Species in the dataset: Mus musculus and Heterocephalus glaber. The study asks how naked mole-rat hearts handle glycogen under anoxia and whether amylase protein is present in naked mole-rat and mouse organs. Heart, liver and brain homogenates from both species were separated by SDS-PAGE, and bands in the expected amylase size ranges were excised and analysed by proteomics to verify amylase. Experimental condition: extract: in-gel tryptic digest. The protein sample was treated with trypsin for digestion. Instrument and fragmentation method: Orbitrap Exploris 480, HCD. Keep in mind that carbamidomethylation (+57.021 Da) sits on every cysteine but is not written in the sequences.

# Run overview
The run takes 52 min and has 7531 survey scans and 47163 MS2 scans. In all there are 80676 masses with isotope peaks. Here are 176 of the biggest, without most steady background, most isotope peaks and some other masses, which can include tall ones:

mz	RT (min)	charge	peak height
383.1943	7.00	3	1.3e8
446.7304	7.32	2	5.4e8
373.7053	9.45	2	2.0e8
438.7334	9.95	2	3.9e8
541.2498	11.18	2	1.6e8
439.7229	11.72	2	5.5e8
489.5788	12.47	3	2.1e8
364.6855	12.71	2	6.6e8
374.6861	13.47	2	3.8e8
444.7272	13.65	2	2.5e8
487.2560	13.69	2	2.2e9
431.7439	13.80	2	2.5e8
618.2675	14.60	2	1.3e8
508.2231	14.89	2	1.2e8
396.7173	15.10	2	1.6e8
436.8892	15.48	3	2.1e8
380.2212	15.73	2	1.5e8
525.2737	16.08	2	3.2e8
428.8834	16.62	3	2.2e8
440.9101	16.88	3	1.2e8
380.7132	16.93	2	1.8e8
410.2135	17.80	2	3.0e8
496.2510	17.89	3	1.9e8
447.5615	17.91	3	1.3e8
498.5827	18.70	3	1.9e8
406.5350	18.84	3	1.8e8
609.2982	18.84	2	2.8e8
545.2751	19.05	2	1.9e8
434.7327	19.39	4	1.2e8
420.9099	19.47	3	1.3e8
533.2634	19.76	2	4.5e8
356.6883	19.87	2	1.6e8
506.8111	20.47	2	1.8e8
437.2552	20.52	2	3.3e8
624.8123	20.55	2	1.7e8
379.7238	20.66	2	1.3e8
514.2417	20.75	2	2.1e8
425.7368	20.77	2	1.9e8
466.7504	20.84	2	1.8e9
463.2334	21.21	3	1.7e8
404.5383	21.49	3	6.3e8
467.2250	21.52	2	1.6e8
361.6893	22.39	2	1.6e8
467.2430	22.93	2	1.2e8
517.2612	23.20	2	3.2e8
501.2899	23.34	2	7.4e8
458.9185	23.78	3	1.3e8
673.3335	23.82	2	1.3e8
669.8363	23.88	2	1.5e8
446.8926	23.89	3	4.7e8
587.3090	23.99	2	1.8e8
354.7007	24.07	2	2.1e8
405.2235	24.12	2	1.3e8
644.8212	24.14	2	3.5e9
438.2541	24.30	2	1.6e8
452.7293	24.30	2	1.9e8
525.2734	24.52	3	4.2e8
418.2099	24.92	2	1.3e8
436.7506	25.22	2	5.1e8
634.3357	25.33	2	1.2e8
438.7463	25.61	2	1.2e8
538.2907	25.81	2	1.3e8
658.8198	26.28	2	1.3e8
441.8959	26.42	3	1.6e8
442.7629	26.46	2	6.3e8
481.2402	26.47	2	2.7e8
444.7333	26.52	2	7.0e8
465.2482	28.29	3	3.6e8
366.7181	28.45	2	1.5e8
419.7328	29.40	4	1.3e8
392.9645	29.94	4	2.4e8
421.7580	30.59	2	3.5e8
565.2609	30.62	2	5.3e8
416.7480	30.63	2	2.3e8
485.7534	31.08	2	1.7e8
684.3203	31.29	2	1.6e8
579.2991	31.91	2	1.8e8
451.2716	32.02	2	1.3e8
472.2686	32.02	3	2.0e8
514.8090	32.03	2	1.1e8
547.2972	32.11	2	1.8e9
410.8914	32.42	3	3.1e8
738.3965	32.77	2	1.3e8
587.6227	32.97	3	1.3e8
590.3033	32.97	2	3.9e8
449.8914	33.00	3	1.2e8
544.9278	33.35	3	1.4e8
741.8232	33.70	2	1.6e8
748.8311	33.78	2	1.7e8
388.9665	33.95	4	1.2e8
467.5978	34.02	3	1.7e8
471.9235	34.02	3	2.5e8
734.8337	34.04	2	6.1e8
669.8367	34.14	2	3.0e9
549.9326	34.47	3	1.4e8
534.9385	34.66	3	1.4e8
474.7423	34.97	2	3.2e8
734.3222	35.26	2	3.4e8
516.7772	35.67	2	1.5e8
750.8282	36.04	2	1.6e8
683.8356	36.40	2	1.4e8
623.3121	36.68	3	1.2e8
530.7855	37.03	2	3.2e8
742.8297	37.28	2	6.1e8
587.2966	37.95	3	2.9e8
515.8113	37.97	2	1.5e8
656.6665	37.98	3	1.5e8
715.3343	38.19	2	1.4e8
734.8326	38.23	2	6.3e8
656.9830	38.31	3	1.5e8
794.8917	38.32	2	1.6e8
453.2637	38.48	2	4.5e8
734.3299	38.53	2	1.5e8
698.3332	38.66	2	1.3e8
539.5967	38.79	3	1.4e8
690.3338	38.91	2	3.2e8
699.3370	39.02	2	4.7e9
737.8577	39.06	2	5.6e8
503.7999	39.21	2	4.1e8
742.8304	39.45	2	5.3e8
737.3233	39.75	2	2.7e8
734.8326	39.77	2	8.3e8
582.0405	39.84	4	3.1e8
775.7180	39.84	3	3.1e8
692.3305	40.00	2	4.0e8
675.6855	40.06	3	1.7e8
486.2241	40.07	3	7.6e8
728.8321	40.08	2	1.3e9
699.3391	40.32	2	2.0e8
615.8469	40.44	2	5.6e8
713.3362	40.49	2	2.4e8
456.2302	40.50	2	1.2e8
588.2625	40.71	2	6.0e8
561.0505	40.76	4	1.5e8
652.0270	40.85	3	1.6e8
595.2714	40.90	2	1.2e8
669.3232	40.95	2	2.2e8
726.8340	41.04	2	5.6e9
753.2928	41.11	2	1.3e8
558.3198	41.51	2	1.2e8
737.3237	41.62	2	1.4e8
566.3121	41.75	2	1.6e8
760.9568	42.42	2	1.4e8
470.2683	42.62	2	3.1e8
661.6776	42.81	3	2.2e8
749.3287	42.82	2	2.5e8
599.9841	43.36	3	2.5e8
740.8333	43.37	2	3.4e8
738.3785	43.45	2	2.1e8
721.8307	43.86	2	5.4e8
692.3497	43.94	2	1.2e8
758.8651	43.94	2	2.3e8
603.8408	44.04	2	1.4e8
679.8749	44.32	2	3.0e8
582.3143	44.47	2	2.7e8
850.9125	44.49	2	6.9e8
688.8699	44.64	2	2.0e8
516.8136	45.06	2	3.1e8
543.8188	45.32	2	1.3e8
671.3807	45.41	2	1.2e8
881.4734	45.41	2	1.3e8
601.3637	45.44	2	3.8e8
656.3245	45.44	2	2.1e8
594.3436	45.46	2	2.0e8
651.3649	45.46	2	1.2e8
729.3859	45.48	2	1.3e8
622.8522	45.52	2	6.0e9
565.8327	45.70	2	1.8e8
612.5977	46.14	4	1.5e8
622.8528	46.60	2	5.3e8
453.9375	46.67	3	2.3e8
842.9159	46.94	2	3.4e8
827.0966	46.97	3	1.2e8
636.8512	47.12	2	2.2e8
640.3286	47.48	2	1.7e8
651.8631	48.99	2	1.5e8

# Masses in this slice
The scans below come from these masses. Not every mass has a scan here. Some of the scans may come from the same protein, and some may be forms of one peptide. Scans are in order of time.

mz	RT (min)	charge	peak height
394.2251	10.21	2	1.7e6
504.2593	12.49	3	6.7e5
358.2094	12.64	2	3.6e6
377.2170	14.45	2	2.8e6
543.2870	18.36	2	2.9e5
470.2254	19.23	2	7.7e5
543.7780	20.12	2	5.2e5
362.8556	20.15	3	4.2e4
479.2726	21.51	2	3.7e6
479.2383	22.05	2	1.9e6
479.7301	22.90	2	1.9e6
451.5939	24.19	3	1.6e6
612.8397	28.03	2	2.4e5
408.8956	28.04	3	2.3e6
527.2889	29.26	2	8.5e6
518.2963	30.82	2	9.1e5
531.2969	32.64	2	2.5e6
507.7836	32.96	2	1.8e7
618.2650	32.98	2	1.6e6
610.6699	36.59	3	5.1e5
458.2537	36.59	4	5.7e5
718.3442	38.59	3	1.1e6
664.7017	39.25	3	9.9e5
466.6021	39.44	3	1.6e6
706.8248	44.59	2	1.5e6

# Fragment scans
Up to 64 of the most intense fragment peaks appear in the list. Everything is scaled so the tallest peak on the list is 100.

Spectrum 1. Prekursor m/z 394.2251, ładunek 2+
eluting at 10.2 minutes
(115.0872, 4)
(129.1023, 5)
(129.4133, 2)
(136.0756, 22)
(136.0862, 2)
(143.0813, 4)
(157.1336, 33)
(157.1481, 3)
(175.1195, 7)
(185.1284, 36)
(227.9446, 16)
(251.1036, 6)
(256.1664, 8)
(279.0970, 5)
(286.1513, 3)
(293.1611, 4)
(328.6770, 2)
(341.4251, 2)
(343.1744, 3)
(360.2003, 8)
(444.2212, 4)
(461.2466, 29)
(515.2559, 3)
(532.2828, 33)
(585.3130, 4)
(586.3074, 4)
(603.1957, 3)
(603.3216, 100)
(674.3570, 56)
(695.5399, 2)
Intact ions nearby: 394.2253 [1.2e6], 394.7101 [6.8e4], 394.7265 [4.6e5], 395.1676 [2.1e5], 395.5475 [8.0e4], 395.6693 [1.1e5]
Candidates:
#1 LAAATGQR, probability 0.99
Peak labels:
115.0872: internal-AA-CO
143.0813: internal-AA
157.1336: a2
175.1195: y1
185.1284: b2
256.1664: b3
286.1513: y2-NH3
293.1611: y6-H2O^2
328.6770: y7-H2O^2
343.1744: y3-NH3
360.2003: y3
444.2212: y4-NH3
461.2466: y4
515.2559: y5-NH3
532.2828: y5
585.3130: y6-H2O
603.3216: y6
674.3570: y7

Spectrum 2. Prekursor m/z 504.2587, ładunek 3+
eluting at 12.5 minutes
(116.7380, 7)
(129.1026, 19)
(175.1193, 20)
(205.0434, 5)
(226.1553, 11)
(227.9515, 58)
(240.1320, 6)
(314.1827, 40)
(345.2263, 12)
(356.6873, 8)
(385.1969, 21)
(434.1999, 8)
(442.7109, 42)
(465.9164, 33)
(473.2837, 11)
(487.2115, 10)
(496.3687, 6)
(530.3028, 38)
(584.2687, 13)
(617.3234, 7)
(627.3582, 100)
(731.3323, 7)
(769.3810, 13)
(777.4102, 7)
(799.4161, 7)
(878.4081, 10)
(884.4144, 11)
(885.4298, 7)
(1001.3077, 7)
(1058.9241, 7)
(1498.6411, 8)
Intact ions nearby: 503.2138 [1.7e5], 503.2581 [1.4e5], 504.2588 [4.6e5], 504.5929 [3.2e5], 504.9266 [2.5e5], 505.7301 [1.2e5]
Candidates:
#1 DGPKGEKGDPGQGLR, probability 0.99
Peak labels:
175.1193: y1
226.1553: internal-PK
314.1827: y6^2
345.2263: y3
356.6873: b7^2
385.1969: b8^2
434.1999: b9-NH3^2
442.7109: b9^2
465.9164: y14^3
473.2837: y4
530.3028: y5
584.2687: b6
627.3582: y6
769.3810: b8
799.4161: y8
884.4144: b9

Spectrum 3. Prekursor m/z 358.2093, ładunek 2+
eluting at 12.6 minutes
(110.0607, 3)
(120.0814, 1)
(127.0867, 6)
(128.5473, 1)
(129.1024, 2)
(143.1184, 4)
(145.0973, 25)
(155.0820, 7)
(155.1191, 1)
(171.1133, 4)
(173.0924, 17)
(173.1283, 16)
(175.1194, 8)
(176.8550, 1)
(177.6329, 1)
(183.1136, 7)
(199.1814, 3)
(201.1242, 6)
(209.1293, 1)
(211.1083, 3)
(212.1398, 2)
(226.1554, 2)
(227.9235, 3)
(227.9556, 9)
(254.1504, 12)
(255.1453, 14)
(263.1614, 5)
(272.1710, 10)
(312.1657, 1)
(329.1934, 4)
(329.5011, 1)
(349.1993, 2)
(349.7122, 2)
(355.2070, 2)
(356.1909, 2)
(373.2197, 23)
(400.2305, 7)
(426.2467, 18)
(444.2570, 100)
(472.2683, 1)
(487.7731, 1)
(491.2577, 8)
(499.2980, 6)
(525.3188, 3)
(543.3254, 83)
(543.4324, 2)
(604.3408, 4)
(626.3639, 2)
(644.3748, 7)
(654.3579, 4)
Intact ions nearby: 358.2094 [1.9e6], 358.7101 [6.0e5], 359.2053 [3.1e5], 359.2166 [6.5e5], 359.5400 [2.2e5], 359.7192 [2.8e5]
Candidates:
#1 ATVATPR, probability 0.99
Peak labels:
143.1184: internal-VA-CO
145.0973: a2
155.0820: b2-H2O
171.1133: internal-VA
173.0924: b2
173.1283: internal-TV-CO
175.1194: y1
183.1136: internal-TV-H2O
201.1242: internal-TV
254.1504: b3-H2O
255.1453: y2-NH3
263.1614: y5-H2O^2
272.1710: y2
355.2070: y3-H2O
356.1909: y3-NH3
373.2197: y3
426.2467: y4-H2O
444.2570: y4
525.3188: y5-H2O
543.3254: y5
626.3639: y6-H2O
644.3748: y6

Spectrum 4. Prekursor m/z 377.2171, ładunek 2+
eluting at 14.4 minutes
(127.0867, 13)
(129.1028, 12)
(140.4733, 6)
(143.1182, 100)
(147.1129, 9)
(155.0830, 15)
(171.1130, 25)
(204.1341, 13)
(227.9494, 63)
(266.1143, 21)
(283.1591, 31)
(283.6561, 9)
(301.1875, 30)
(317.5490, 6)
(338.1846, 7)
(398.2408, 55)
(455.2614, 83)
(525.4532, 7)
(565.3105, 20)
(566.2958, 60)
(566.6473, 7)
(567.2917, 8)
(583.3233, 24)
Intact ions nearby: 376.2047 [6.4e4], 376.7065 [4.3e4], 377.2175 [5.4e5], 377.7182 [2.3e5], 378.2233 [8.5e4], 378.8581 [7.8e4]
Candidates:
#1 GLQGPPGK, probability 0.99
Peak labels:
127.0867: internal-GP-CO
129.1028: y1-H2O
143.1182: a2
147.1129: y1
155.0830: internal-GP
171.1130: b2
204.1341: y2
301.1875: y3
338.1846: b4-H2O
398.2408: y4
455.2614: y5
566.2958: y6-NH3
583.3233: y6

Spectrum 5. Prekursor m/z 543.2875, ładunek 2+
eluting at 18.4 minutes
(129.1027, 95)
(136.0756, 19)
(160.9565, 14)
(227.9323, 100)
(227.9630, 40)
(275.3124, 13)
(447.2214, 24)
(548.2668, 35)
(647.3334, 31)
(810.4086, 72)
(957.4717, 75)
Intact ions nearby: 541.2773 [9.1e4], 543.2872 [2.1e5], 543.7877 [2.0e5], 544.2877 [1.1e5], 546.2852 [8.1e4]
Candidates:
#1 KFYVTNGEK, probability 0.99
Peak labels:
129.1027: y1-H2O
136.0756: Imm-Y
447.2214: y4
548.2668: y5
647.3334: y6
810.4086: b7
957.4717: y8

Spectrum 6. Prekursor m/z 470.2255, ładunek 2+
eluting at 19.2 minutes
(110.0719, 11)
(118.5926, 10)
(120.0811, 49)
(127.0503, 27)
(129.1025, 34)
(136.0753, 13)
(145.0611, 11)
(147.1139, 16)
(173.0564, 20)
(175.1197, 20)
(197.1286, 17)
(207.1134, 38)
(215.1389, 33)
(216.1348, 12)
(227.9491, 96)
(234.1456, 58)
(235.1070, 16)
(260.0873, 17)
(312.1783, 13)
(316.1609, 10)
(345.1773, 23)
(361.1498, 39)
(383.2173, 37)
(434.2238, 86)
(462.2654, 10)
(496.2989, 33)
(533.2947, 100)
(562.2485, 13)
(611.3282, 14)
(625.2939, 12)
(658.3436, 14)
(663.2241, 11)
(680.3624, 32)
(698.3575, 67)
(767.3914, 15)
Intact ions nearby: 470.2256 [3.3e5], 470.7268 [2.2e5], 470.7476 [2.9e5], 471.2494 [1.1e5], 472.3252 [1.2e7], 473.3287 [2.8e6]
Candidates:
#1 GDSFVAESK, probability 0.99
Peak labels:
120.0811: Imm-F
129.1025: y1-H2O
145.0611: a2
147.1139: y1
173.0564: b2
207.1134: internal-SF-CO
216.1348: y2-H2O
234.1456: y2
235.1070: internal-SF
260.0873: b3
345.1773: y3-H2O
434.2238: y4
533.2947: y5
680.3624: y6
767.3914: y7

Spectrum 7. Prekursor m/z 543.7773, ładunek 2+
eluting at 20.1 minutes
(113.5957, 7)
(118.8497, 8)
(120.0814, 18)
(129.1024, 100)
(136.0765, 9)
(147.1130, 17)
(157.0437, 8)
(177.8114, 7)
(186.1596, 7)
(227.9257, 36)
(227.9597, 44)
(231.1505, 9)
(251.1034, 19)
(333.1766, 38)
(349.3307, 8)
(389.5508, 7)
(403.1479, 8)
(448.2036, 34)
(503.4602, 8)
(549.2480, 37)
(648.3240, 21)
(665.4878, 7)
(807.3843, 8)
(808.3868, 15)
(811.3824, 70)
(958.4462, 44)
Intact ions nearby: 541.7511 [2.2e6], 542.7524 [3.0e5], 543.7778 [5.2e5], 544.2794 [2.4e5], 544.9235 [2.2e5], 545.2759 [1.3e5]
Against scan 5, this peptide measures about 0.98 Da heavier. Shifted by that mass: that scan's b7 to 811.3824, y4 to 448.2036, y5 to 549.2480, y6 to 648.3240, y8 to 958.4462.
Candidates:
#1 KFYVTN(+0.98)GEK, probability 0.99
Peak labels:
120.0814: Imm-F
129.1024: y1-H2O
136.0765: Imm-Y
147.1130: y1
333.1766: y3
403.1479: internal-TN(+0.98)GE
448.2036: y4
549.2480: y5
648.3240: y6
811.3824: b7
958.4462: y8

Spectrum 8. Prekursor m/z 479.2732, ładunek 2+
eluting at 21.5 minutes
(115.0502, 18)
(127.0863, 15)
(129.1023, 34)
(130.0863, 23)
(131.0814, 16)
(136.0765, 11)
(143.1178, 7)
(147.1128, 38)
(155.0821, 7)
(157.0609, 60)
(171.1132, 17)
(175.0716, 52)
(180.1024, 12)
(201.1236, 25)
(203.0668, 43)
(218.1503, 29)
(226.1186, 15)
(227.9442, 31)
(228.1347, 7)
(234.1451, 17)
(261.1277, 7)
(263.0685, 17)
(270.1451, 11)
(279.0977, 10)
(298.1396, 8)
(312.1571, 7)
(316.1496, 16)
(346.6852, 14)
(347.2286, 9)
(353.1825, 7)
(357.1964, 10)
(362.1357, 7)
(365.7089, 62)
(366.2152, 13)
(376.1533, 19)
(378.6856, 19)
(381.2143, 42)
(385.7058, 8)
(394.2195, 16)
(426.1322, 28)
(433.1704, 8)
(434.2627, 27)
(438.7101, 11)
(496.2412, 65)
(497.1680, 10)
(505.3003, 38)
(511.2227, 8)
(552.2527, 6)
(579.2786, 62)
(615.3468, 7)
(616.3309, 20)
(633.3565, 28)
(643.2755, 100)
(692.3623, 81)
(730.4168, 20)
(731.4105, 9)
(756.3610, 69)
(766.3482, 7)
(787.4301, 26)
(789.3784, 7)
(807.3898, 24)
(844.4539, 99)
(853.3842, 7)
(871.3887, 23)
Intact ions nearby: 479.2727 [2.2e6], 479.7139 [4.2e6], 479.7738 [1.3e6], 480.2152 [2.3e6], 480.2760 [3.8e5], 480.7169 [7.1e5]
Candidates:
#1 LGGPQASLSK, probability 0.99
Peak labels:
129.1023: y1-H2O
130.0863: y1-NH3
143.1178: a2
147.1128: y1
171.1132: b2
228.1347: b3
234.1451: y2
347.2286: y3
357.1964: y7-NH3^2
365.7089: y7^2
385.7058: y8-NH3^2
394.2195: y8^2
434.2627: y4
505.3003: y5
615.3468: y6-H2O
616.3309: y6-NH3
633.3565: y6
730.4168: y7
787.4301: y8
844.4539: y9
Likely also present: SDLM(+15.99)DYAK/2 at m/z 479.71, with b2 203.0668, y2 218.1503, b3 316.1496, y3 381.2143, y4 496.2412, y5 643.2755, y6 756.3610, y7 871.3887

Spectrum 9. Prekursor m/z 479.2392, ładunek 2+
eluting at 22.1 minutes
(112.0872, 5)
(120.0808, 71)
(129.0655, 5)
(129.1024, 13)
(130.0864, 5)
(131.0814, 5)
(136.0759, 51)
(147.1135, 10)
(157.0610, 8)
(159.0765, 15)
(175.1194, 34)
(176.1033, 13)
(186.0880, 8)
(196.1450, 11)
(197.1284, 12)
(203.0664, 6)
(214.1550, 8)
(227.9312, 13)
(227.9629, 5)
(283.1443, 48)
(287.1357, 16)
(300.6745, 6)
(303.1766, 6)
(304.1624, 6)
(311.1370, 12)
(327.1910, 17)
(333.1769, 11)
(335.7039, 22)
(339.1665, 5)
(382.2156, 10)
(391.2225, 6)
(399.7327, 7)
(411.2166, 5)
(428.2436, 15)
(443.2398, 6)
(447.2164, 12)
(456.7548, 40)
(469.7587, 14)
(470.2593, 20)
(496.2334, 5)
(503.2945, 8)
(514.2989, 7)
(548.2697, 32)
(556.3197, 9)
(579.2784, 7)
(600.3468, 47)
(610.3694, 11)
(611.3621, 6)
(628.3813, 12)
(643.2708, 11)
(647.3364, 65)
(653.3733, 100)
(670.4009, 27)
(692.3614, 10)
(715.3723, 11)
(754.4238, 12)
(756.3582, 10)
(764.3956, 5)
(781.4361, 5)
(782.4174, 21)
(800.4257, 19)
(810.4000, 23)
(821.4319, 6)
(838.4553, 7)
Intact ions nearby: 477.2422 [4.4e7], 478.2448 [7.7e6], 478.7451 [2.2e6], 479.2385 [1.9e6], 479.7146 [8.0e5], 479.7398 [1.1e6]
Relative to scan 5, the neutral mass is about 128.10 Da lighter. The peaks in common include scan 5's y4, y5 and y6.
Candidates:
#1 FYVTNGEK, probability 0.99
Peak labels:
120.0808: Imm-F
129.1024: y1-H2O
130.0864: y1-NH3
136.0759: Imm-Y
147.1135: y1
283.1443: a2
311.1370: b2
333.1769: y3
382.2156: a3
447.2164: y4
548.2697: y5
647.3364: y6
810.4000: y7

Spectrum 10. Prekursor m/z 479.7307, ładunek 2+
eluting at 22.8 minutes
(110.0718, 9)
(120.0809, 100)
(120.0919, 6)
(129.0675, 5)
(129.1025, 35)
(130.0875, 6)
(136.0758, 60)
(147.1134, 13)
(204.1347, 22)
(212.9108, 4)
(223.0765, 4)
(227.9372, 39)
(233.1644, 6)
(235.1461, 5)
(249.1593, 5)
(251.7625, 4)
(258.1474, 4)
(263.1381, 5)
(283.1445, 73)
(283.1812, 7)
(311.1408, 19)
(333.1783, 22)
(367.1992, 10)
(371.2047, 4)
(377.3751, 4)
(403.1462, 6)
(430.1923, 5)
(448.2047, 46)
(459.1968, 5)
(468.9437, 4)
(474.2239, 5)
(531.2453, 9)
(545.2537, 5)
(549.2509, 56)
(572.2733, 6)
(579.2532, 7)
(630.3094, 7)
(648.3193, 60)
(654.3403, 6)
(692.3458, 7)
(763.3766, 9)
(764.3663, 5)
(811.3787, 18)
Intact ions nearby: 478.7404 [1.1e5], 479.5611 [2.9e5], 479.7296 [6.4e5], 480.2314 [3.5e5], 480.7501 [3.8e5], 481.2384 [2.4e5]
Relative to scan 9, the neutral mass is about 0.98 Da heavier. Recurring here: scan 9's b2, y1 and y3. Moved by the same mass: scan 9's y4 to 448.2047, y5 to 549.2509, y6 to 648.3193, y7 to 811.3787.
Candidates:
#1 FYVTN(+0.98)GEK, probability 0.99
Peak labels:
120.0809: Imm-F
129.1025: y1-H2O
130.0875: y1-NH3
136.0758: Imm-Y
147.1134: y1
235.1461: internal-YV-CO
258.1474: y2-H2O
263.1381: internal-YV
283.1445: a2
311.1408: b2
333.1783: y3
403.1462: internal-TN(+0.98)GE
430.1923: y4-H2O
448.2047: y4
531.2453: y5-H2O
549.2509: y5
630.3094: y6-H2O
648.3193: y6
811.3787: y7

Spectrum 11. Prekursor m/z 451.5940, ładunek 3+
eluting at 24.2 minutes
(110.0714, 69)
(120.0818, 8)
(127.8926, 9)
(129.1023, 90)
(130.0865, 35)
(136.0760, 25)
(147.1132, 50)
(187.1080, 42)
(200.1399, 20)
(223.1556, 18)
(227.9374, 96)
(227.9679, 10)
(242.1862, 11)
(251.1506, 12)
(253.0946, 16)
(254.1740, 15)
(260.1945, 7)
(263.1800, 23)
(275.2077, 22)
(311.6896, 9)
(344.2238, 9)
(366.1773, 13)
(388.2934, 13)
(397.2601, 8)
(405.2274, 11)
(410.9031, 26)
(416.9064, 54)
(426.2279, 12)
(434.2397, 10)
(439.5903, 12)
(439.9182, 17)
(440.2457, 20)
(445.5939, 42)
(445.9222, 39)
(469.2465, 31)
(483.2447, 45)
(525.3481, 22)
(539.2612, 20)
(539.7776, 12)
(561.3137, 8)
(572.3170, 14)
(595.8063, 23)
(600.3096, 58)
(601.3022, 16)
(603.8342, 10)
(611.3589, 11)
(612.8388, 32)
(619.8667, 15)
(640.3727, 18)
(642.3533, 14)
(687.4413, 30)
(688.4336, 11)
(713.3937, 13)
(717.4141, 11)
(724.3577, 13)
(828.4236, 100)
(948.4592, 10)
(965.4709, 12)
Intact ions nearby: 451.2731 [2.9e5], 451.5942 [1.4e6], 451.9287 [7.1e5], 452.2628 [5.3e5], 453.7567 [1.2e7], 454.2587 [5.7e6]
Candidates:
#1 NLRSELDHIKK, probability 0.99
Peak labels:
110.0714: Imm-H
129.1023: y1-H2O
130.0865: y1-NH3
147.1132: y1
200.1399: a2
223.1556: internal-HI-CO
242.1862: internal-IK
251.1506: internal-HI
253.0946: internal-DH
263.1800: y4^2
275.2077: y2
311.6896: y5-H2O^2
366.1773: internal-LDH
388.2934: y3
445.5939: precursor-H2O^3
445.9222: precursor-NH3^3
483.2447: b8^2
525.3481: y4
539.7776: b9^2
572.3170: a5
600.3096: b5
603.8342: b10^2
611.3589: y10-NH3^2
619.8667: y10^2
640.3727: y5
713.3937: b6
828.4236: b7
948.4592: b8-NH3
965.4709: b8

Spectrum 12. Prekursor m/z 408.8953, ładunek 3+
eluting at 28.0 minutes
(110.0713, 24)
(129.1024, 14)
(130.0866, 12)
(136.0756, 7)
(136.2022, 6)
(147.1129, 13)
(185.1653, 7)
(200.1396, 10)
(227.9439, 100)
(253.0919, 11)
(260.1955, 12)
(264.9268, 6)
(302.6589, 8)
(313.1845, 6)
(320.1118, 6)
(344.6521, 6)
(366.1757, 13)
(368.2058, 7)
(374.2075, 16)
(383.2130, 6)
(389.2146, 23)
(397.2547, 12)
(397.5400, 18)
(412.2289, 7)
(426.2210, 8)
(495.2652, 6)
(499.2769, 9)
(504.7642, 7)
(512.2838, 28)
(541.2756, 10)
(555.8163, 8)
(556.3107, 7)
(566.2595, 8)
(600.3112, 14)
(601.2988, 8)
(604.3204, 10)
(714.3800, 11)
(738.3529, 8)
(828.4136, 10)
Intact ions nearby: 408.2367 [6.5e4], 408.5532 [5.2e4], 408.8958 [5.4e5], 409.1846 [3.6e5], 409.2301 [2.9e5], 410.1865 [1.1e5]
Compared with scan 11, the neutral mass is about 128.10 Da lighter. Shared peaks include that scan's b5, b7 and y1. Shifted by that mass, divided by the ion's charge: scan 11's y3 to 260.1955 (y2 here), y4 to 397.2547 (y3 here), y5 to 512.2838 (y4 here), y10^2 to 555.8163 (y9^2 here).
Candidates:
#1 NLRSELDHIK, probability 0.99
Peak labels:
110.0713: Imm-H
129.1024: y1-H2O
130.0866: y1-NH3
147.1129: y1
200.1396: a2
260.1955: y2
313.1845: y5^2
366.1757: internal-LDH
397.2547: y3
495.2652: y4-NH3
499.2769: y8^2
512.2838: y4
555.8163: y9^2
600.3112: b5
828.4136: b7

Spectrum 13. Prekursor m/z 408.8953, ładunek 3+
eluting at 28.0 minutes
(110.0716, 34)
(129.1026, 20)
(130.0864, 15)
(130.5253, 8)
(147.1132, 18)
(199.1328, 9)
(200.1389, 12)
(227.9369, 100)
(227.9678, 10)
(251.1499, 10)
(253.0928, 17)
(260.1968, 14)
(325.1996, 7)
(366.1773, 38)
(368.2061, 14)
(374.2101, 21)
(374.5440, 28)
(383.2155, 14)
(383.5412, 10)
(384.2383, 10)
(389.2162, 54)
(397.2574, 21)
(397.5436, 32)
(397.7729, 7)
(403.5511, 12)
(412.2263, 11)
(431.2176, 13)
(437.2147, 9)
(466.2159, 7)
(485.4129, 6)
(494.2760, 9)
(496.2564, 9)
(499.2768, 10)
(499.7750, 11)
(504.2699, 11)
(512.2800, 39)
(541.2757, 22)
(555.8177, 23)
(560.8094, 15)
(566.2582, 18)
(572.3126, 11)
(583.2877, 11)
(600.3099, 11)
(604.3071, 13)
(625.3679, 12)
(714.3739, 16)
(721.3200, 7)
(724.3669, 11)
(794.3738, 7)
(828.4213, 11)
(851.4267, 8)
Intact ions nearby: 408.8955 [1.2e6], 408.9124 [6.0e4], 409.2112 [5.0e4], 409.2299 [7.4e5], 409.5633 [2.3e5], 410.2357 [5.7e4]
The same precursor as scan 12 and at about the same time. The peaks in common include that scan's b5, b7, y1, y2, y3, y4, y8^2 and y9^2.
Candidates:
#1 NLRSELDHIK, probability 0.99
Peak labels:
110.0716: Imm-H
129.1026: y1-H2O
130.0864: y1-NH3
147.1132: y1
199.1328: y3^2
200.1389: a2
260.1968: y2
366.1773: internal-LDH
384.2383: b3
397.2574: y3
494.2760: y4-H2O
499.2768: y8^2
499.7750: y8^2 isotope
512.2800: y4
555.8177: y9^2
572.3126: a5
583.2877: b5-NH3
600.3099: b5
625.3679: y5
828.4213: b7

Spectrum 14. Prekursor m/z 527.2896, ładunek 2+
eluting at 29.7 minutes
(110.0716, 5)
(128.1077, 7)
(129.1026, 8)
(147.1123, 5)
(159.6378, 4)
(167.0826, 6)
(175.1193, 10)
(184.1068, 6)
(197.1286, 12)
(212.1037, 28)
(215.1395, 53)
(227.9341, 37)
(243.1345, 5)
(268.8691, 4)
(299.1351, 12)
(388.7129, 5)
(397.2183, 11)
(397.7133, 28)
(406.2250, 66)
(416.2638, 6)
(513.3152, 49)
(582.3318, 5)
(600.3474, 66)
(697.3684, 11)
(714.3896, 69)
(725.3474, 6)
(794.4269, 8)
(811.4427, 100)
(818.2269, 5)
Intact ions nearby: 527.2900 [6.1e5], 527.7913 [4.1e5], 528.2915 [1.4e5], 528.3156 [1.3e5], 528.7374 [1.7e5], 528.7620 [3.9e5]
Candidates:
#1 ELPNSPLQR, probability 0.99
Peak labels:
175.1193: y1
184.1068: internal-PN-CO
212.1037: internal-PN
215.1395: a2
243.1345: b2
299.1351: internal-PNS
397.2183: y7-H2O^2
397.7133: y7-NH3^2
406.2250: y7^2
416.2638: y3
513.3152: y4
582.3318: y5-H2O
600.3474: y5
697.3684: y6-NH3
714.3896: y6
811.4427: y7

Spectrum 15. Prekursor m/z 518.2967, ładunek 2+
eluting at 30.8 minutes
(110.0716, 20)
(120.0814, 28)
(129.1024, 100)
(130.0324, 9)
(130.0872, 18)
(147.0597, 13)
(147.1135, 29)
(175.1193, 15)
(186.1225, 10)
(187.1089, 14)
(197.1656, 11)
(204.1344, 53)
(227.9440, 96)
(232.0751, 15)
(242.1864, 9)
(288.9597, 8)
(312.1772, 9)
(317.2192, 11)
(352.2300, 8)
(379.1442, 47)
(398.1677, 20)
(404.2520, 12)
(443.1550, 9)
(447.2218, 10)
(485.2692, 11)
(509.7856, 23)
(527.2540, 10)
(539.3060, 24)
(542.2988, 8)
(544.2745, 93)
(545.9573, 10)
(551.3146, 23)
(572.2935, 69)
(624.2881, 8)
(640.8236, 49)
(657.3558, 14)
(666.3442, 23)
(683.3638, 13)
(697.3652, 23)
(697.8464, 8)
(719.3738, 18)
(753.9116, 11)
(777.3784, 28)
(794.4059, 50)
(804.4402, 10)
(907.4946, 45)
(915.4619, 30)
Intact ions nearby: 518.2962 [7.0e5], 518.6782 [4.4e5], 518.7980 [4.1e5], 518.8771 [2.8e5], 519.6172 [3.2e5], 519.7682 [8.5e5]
Candidates:
#1 KLQDFSLGK, probability 0.99
Peak labels:
120.0814: Imm-F
129.1024: y1-H2O
130.0872: y1-NH3
147.1135: y1
186.1225: y2-H2O
187.1089: y2-NH3
204.1344: y2
242.1864: b2
317.2192: y3
352.2300: b3-H2O
404.2520: y4
485.2692: b4
509.7856: precursor-NH3^2
551.3146: y5
666.3442: y6
719.3738: b6
777.3784: y7-NH3
794.4059: y7
907.4946: y8

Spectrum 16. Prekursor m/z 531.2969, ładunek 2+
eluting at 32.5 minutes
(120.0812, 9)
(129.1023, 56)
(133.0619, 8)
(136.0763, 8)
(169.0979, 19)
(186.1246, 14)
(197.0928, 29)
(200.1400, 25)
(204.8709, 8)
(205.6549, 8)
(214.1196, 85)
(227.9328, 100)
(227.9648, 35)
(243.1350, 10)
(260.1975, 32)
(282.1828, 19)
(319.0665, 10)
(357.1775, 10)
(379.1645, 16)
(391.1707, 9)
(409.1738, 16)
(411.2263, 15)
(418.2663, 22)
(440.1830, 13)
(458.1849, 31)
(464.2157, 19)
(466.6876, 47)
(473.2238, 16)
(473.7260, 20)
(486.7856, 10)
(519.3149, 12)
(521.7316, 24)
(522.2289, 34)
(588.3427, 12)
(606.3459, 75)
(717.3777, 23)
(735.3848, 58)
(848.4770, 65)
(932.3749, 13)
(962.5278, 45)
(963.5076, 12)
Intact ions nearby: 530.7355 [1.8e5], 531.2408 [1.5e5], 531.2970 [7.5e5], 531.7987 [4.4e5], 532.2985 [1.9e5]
Candidates:
#1 VNLESTSAKL, probability 0.99
Peak labels:
186.1246: a2
197.0928: b2-NH3
200.1400: internal-AK
214.1196: b2
243.1350: internal-LE
260.1975: y2
357.1775: internal-NLE
418.2663: y4
519.3149: y5
588.3427: y6-H2O
606.3459: y6
717.3777: y7-H2O
735.3848: y7
848.4770: y8
962.5278: y9

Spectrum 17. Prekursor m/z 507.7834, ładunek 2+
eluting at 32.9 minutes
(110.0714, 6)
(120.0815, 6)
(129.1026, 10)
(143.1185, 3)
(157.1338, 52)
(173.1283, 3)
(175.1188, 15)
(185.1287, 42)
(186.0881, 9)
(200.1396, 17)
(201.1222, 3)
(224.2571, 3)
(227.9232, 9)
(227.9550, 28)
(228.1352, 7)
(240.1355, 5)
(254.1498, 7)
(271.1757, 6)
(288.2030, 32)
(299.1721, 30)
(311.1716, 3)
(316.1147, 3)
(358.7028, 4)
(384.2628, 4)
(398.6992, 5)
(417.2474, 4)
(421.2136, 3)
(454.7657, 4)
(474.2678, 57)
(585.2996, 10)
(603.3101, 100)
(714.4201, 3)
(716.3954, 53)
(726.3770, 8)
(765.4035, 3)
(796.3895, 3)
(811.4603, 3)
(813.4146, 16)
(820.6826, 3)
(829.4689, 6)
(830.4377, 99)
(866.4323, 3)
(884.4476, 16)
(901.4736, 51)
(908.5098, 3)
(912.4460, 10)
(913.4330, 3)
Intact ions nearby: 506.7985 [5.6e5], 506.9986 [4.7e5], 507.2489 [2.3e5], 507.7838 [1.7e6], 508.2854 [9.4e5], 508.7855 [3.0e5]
Candidates:
#1 LANLEGEIR, probability 0.99
Peak labels:
157.1338: a2
175.1188: y1
185.1287: b2
186.0881: internal-AN
200.1396: internal-NL-CO
228.1352: internal-NL
271.1757: a3
288.2030: y2
299.1721: b3
316.1147: internal-EGE
358.7028: y6^2
417.2474: y3
474.2678: y4
585.2996: y5-H2O
603.3101: y5
716.3954: y6
813.4146: y7-NH3
830.4377: y7
884.4476: y8-NH3
901.4736: y8

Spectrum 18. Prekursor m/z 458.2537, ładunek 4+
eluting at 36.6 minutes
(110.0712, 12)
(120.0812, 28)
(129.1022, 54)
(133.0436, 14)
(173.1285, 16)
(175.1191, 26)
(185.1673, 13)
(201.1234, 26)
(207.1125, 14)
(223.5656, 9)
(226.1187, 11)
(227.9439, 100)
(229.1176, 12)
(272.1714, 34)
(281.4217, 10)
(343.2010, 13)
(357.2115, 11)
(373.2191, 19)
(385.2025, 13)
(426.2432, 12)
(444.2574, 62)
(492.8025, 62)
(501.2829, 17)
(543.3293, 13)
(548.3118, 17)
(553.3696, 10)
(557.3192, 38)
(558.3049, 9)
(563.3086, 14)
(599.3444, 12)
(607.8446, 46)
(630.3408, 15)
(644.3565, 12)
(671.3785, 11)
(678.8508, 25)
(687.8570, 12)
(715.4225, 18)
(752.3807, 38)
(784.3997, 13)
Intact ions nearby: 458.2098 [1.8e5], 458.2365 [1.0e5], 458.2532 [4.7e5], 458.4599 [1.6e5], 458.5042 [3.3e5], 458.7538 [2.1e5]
Compared with scan 3, the neutral mass is about 1114.58 Da heavier. The peaks in common include scan 3's y1, y2, y3, y4 and y5.
Candidates:
#1 VKDLCTELRATVATPR, probability 0.99
Peak labels:
133.0436: Imm-C(cam)
173.1285: internal-TV-CO
175.1191: y1
201.1234: internal-TV
229.1176: internal-DL
272.1714: y2
343.2010: b3
357.2115: internal-KDL
373.2191: y3
426.2432: y4-H2O
444.2574: y4
492.8025: y9^2
543.3293: y5
548.3118: y10-H2O^2
557.3192: y10^2
558.3049: b9^2
599.3444: y11-NH3^2
607.8446: y11^2
678.8508: y12-H2O^2
687.8570: y12^2
715.4225: y7

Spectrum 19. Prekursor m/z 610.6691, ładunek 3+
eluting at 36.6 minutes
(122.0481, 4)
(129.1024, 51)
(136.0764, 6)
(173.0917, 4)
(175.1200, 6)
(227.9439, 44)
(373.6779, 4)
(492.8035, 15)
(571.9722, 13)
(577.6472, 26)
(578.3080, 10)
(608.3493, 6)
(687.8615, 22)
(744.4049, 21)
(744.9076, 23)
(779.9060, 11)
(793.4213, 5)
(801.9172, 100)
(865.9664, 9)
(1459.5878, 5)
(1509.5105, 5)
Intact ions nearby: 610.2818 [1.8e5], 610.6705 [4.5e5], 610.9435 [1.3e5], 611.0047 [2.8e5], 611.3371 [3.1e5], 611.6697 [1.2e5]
Same neutral mass as scan 18, at another charge and at about the same time. The peaks in common include that scan's y1, y9^2 and y12^2.
Candidates:
#1 VKDLCTELRATVATPR, probability 0.90
Peak labels:
173.0917: internal-AT
175.1200: y1
492.8035: y9^2
577.6472: y15^3
687.8615: y12^2
744.4049: y13^2
744.9076: y13^2 isotope
801.9172: y14^2
865.9664: y15^2

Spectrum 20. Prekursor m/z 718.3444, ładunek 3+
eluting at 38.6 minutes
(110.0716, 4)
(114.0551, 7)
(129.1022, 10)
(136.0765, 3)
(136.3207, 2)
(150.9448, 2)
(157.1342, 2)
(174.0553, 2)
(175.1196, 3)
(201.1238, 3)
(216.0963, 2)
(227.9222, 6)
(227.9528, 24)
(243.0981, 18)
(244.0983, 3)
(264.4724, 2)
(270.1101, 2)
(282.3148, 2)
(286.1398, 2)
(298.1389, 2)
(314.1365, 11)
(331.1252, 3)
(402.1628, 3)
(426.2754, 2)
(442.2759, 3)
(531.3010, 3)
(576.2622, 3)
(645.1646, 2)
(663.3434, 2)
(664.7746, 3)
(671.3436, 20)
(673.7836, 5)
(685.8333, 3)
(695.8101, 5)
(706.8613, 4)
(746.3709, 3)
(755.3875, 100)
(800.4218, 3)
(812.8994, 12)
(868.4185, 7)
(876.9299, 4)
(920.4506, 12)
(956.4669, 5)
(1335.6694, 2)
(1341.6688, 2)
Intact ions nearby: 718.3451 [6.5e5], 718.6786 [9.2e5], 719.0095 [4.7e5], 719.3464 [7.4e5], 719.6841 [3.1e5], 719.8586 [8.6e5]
Candidates:
#1 (+42.01)-AEASQDPAPEAEALAEARER, probability 0.99
Peak labels:
114.0551: b1
175.1196: y1
216.0963: internal-SQ
243.0981: b2
286.1398: a3
298.1389: internal-APE
314.1365: b3
331.1252: internal-SQD
402.1628: internal-ASQD
531.3010: y4
671.3436: y12^2
706.8613: y13^2
755.3875: y14^2
812.8994: y15^2
868.4185: y16-NH3^2
876.9299: y16^2
920.4506: y17^2
1341.6688: y12

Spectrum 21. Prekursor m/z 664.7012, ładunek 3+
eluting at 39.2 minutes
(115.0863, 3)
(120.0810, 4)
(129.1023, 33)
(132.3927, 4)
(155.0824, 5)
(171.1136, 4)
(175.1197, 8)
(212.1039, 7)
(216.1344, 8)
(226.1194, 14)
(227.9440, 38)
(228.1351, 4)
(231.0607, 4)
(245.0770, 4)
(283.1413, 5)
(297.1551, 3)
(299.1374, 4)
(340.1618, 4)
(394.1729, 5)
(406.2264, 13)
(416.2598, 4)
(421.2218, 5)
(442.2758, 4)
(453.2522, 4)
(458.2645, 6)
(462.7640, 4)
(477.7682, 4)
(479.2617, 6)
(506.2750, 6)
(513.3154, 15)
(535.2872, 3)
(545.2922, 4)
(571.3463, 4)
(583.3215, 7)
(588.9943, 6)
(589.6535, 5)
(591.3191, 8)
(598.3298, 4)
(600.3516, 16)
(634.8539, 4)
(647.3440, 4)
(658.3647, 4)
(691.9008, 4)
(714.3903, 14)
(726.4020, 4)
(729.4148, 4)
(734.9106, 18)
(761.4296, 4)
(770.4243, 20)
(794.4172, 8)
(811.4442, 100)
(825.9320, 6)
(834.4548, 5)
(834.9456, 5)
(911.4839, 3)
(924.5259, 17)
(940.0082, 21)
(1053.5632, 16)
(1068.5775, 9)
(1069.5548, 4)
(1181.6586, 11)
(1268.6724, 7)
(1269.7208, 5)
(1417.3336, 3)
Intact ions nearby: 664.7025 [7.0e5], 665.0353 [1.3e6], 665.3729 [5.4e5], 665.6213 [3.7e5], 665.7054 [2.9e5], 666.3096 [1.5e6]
Against scan 14, this peptide measures about 938.52 Da heavier. The peaks in common include scan 14's y1, y3, y4, y5, y6 and y7^2. Moved by the same mass: that scan's b2 to 1181.6586 (b12 here).
Candidates:
#1 LGGPQASLSKELPNSPLQR, probability 0.99
Peak labels:
155.0824: internal-GP
171.1136: b2
175.1197: y1
212.1039: internal-PN
216.1344: internal-SK
226.1194: internal-PQ
228.1351: b3
283.1413: internal-GPQ
297.1551: internal-PQA
299.1374: internal-PNS
340.1618: internal-GGPQ
406.2264: y7^2
416.2598: y3
453.2522: b5
458.2645: internal-LSKE
462.7640: y8^2
506.2750: b6-H2O
513.3154: y4
583.3215: y5-NH3
588.9943: y16^3
591.3191: b12^2
600.3516: y5
634.8539: y11^2
714.3903: y6
726.4020: y13-NH3^2
734.9106: y13^2
761.4296: y14-H2O^2
770.4243: y14^2
794.4172: b9-NH3
811.4442: b9
825.9320: y15-NH3^2
834.4548: y15^2
911.4839: y17^2
924.5259: y8
940.0082: y18^2
1053.5632: y9
1068.5775: b11
1181.6586: b12
1268.6724: y11

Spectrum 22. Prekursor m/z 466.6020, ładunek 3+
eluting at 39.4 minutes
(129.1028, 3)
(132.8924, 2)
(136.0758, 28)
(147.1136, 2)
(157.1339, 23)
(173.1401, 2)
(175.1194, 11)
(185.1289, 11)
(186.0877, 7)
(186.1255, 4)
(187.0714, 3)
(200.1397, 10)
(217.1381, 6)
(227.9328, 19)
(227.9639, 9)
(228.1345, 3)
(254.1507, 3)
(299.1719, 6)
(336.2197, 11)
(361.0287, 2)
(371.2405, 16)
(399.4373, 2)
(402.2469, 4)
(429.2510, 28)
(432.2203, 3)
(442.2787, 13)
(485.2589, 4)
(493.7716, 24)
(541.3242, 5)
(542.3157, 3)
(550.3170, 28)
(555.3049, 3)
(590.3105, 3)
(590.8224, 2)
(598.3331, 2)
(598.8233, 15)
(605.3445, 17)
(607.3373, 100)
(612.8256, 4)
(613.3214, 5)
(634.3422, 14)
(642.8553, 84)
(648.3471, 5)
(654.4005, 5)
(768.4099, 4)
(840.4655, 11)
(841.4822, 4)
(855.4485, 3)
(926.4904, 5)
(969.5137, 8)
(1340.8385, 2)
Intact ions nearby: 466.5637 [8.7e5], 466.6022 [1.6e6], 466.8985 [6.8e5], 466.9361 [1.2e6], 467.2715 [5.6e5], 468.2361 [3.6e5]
Compared with scan 17, the neutral mass is about 383.23 Da heavier. Shared peaks include that scan's b2, b3 and y1. Shifted by that mass, divided by the ion's charge: that scan's y6^2 to 550.3170 (y9^2 here).
Candidates:
#1 LANLEGEIRNLR, probability 0.99
Peak labels:
157.1339: a2
175.1194: y1
185.1289: b2
186.0877: internal-AN
187.0714: internal-EG
200.1397: internal-NL-CO
228.1345: internal-NL
299.1719: b3
336.2197: y5^2
402.2469: y3
429.2510: y7^2
485.2589: y8-NH3^2
493.7716: y8^2
541.3242: y4-NH3
550.3170: y9^2
598.3331: y10-H2O^2
598.8233: y10-NH3^2
607.3373: y10^2
634.3422: y11-NH3^2
642.8553: y11^2
654.4005: y5-NH3
840.4655: y7-NH3
969.5137: y8-NH3

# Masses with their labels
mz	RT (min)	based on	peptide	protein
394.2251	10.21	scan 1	LAAATGQR	Decr2
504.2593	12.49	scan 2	DGPKGEKGDPGQGLR	Mannan-binding protein (A0AAX6Q6C1)
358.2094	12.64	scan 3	ATVATPR	Mannan-binding protein (A0AAX6Q6C1)
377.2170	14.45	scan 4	GLQGPPGK	Mannan-binding protein (A0AAX6Q6C1) (or a close relative)
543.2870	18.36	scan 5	KFYVTNGEK	Mannan-binding protein (A0AAX6Q6C1)
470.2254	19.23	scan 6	GDSFVAESK	Mannan-binding protein (A0AAX6Q6C1)
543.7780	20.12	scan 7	KFYVTN(+0.98)GEK	Mannan-binding protein (A0AAX6Q6C1)
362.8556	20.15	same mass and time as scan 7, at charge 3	KFYVTN(+0.98)GEK	Mannan-binding protein (A0AAX6Q6C1)
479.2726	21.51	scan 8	LGGPQASLSK	Decr2
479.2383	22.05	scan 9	FYVTNGEK	Mannan-binding protein (A0AAX6Q6C1)
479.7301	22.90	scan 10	FYVTN(+0.98)GEK	Mannan-binding protein (A0AAX6Q6C1)
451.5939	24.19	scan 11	NLRSELDHIKK	Mannan-binding protein (A0AAX6Q6C1)
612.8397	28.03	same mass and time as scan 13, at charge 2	NLRSELDHIK	Mannan-binding protein (A0AAX6Q6C1)
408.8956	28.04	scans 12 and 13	NLRSELDHIK	Mannan-binding protein (A0AAX6Q6C1)
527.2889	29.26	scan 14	ELPNSPLQR	Decr2
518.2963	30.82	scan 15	KLQDFSLGK	Mannan-binding protein (A0AAX6Q6C1)
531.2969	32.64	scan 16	VNLESTSAKL	Decr2
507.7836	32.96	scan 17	LANLEGEIR	Mannan-binding protein (A0AAX6Q6C1)
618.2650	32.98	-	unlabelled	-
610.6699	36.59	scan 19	VKDLCTELRATVATPR	Mannan-binding protein (A0AAX6Q6C1)
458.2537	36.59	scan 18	VKDLCTELRATVATPR	Mannan-binding protein (A0AAX6Q6C1)
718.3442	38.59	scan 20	(+42.01)-AEASQDPAPEAEALAEARER	Tp53rk
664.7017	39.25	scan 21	LGGPQASLSKELPNSPLQR	Decr2
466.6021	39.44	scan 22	LANLEGEIRNLR	Mannan-binding protein (A0AAX6Q6C1)
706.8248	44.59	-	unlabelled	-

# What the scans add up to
- Scans 1, 8, 14, 16 and 21: 5 peptides of Peroxisomal 2,4-dienoyl-CoA reductase [(3E)-enoyl-CoA-producing] (Decr2, A0AAX6SE68, Heterocephalus glaber). These scans cover residues 101-108, 249-267 and 312-321 of its 321 residues.
- Scans 2, 3, 4, 5, 6, 7, 9, 10, 11, 12, 13, 15, 17, 18, 19 and 22: 12 peptides of Mannan-binding protein (LOC101716245, A0AAX6Q6C1, Heterocephalus glaber). These scans cover residues 52-74, 97-133, 138-146 and 152-167 of its 249 residues. 1 of the peptides could also come from a close relative.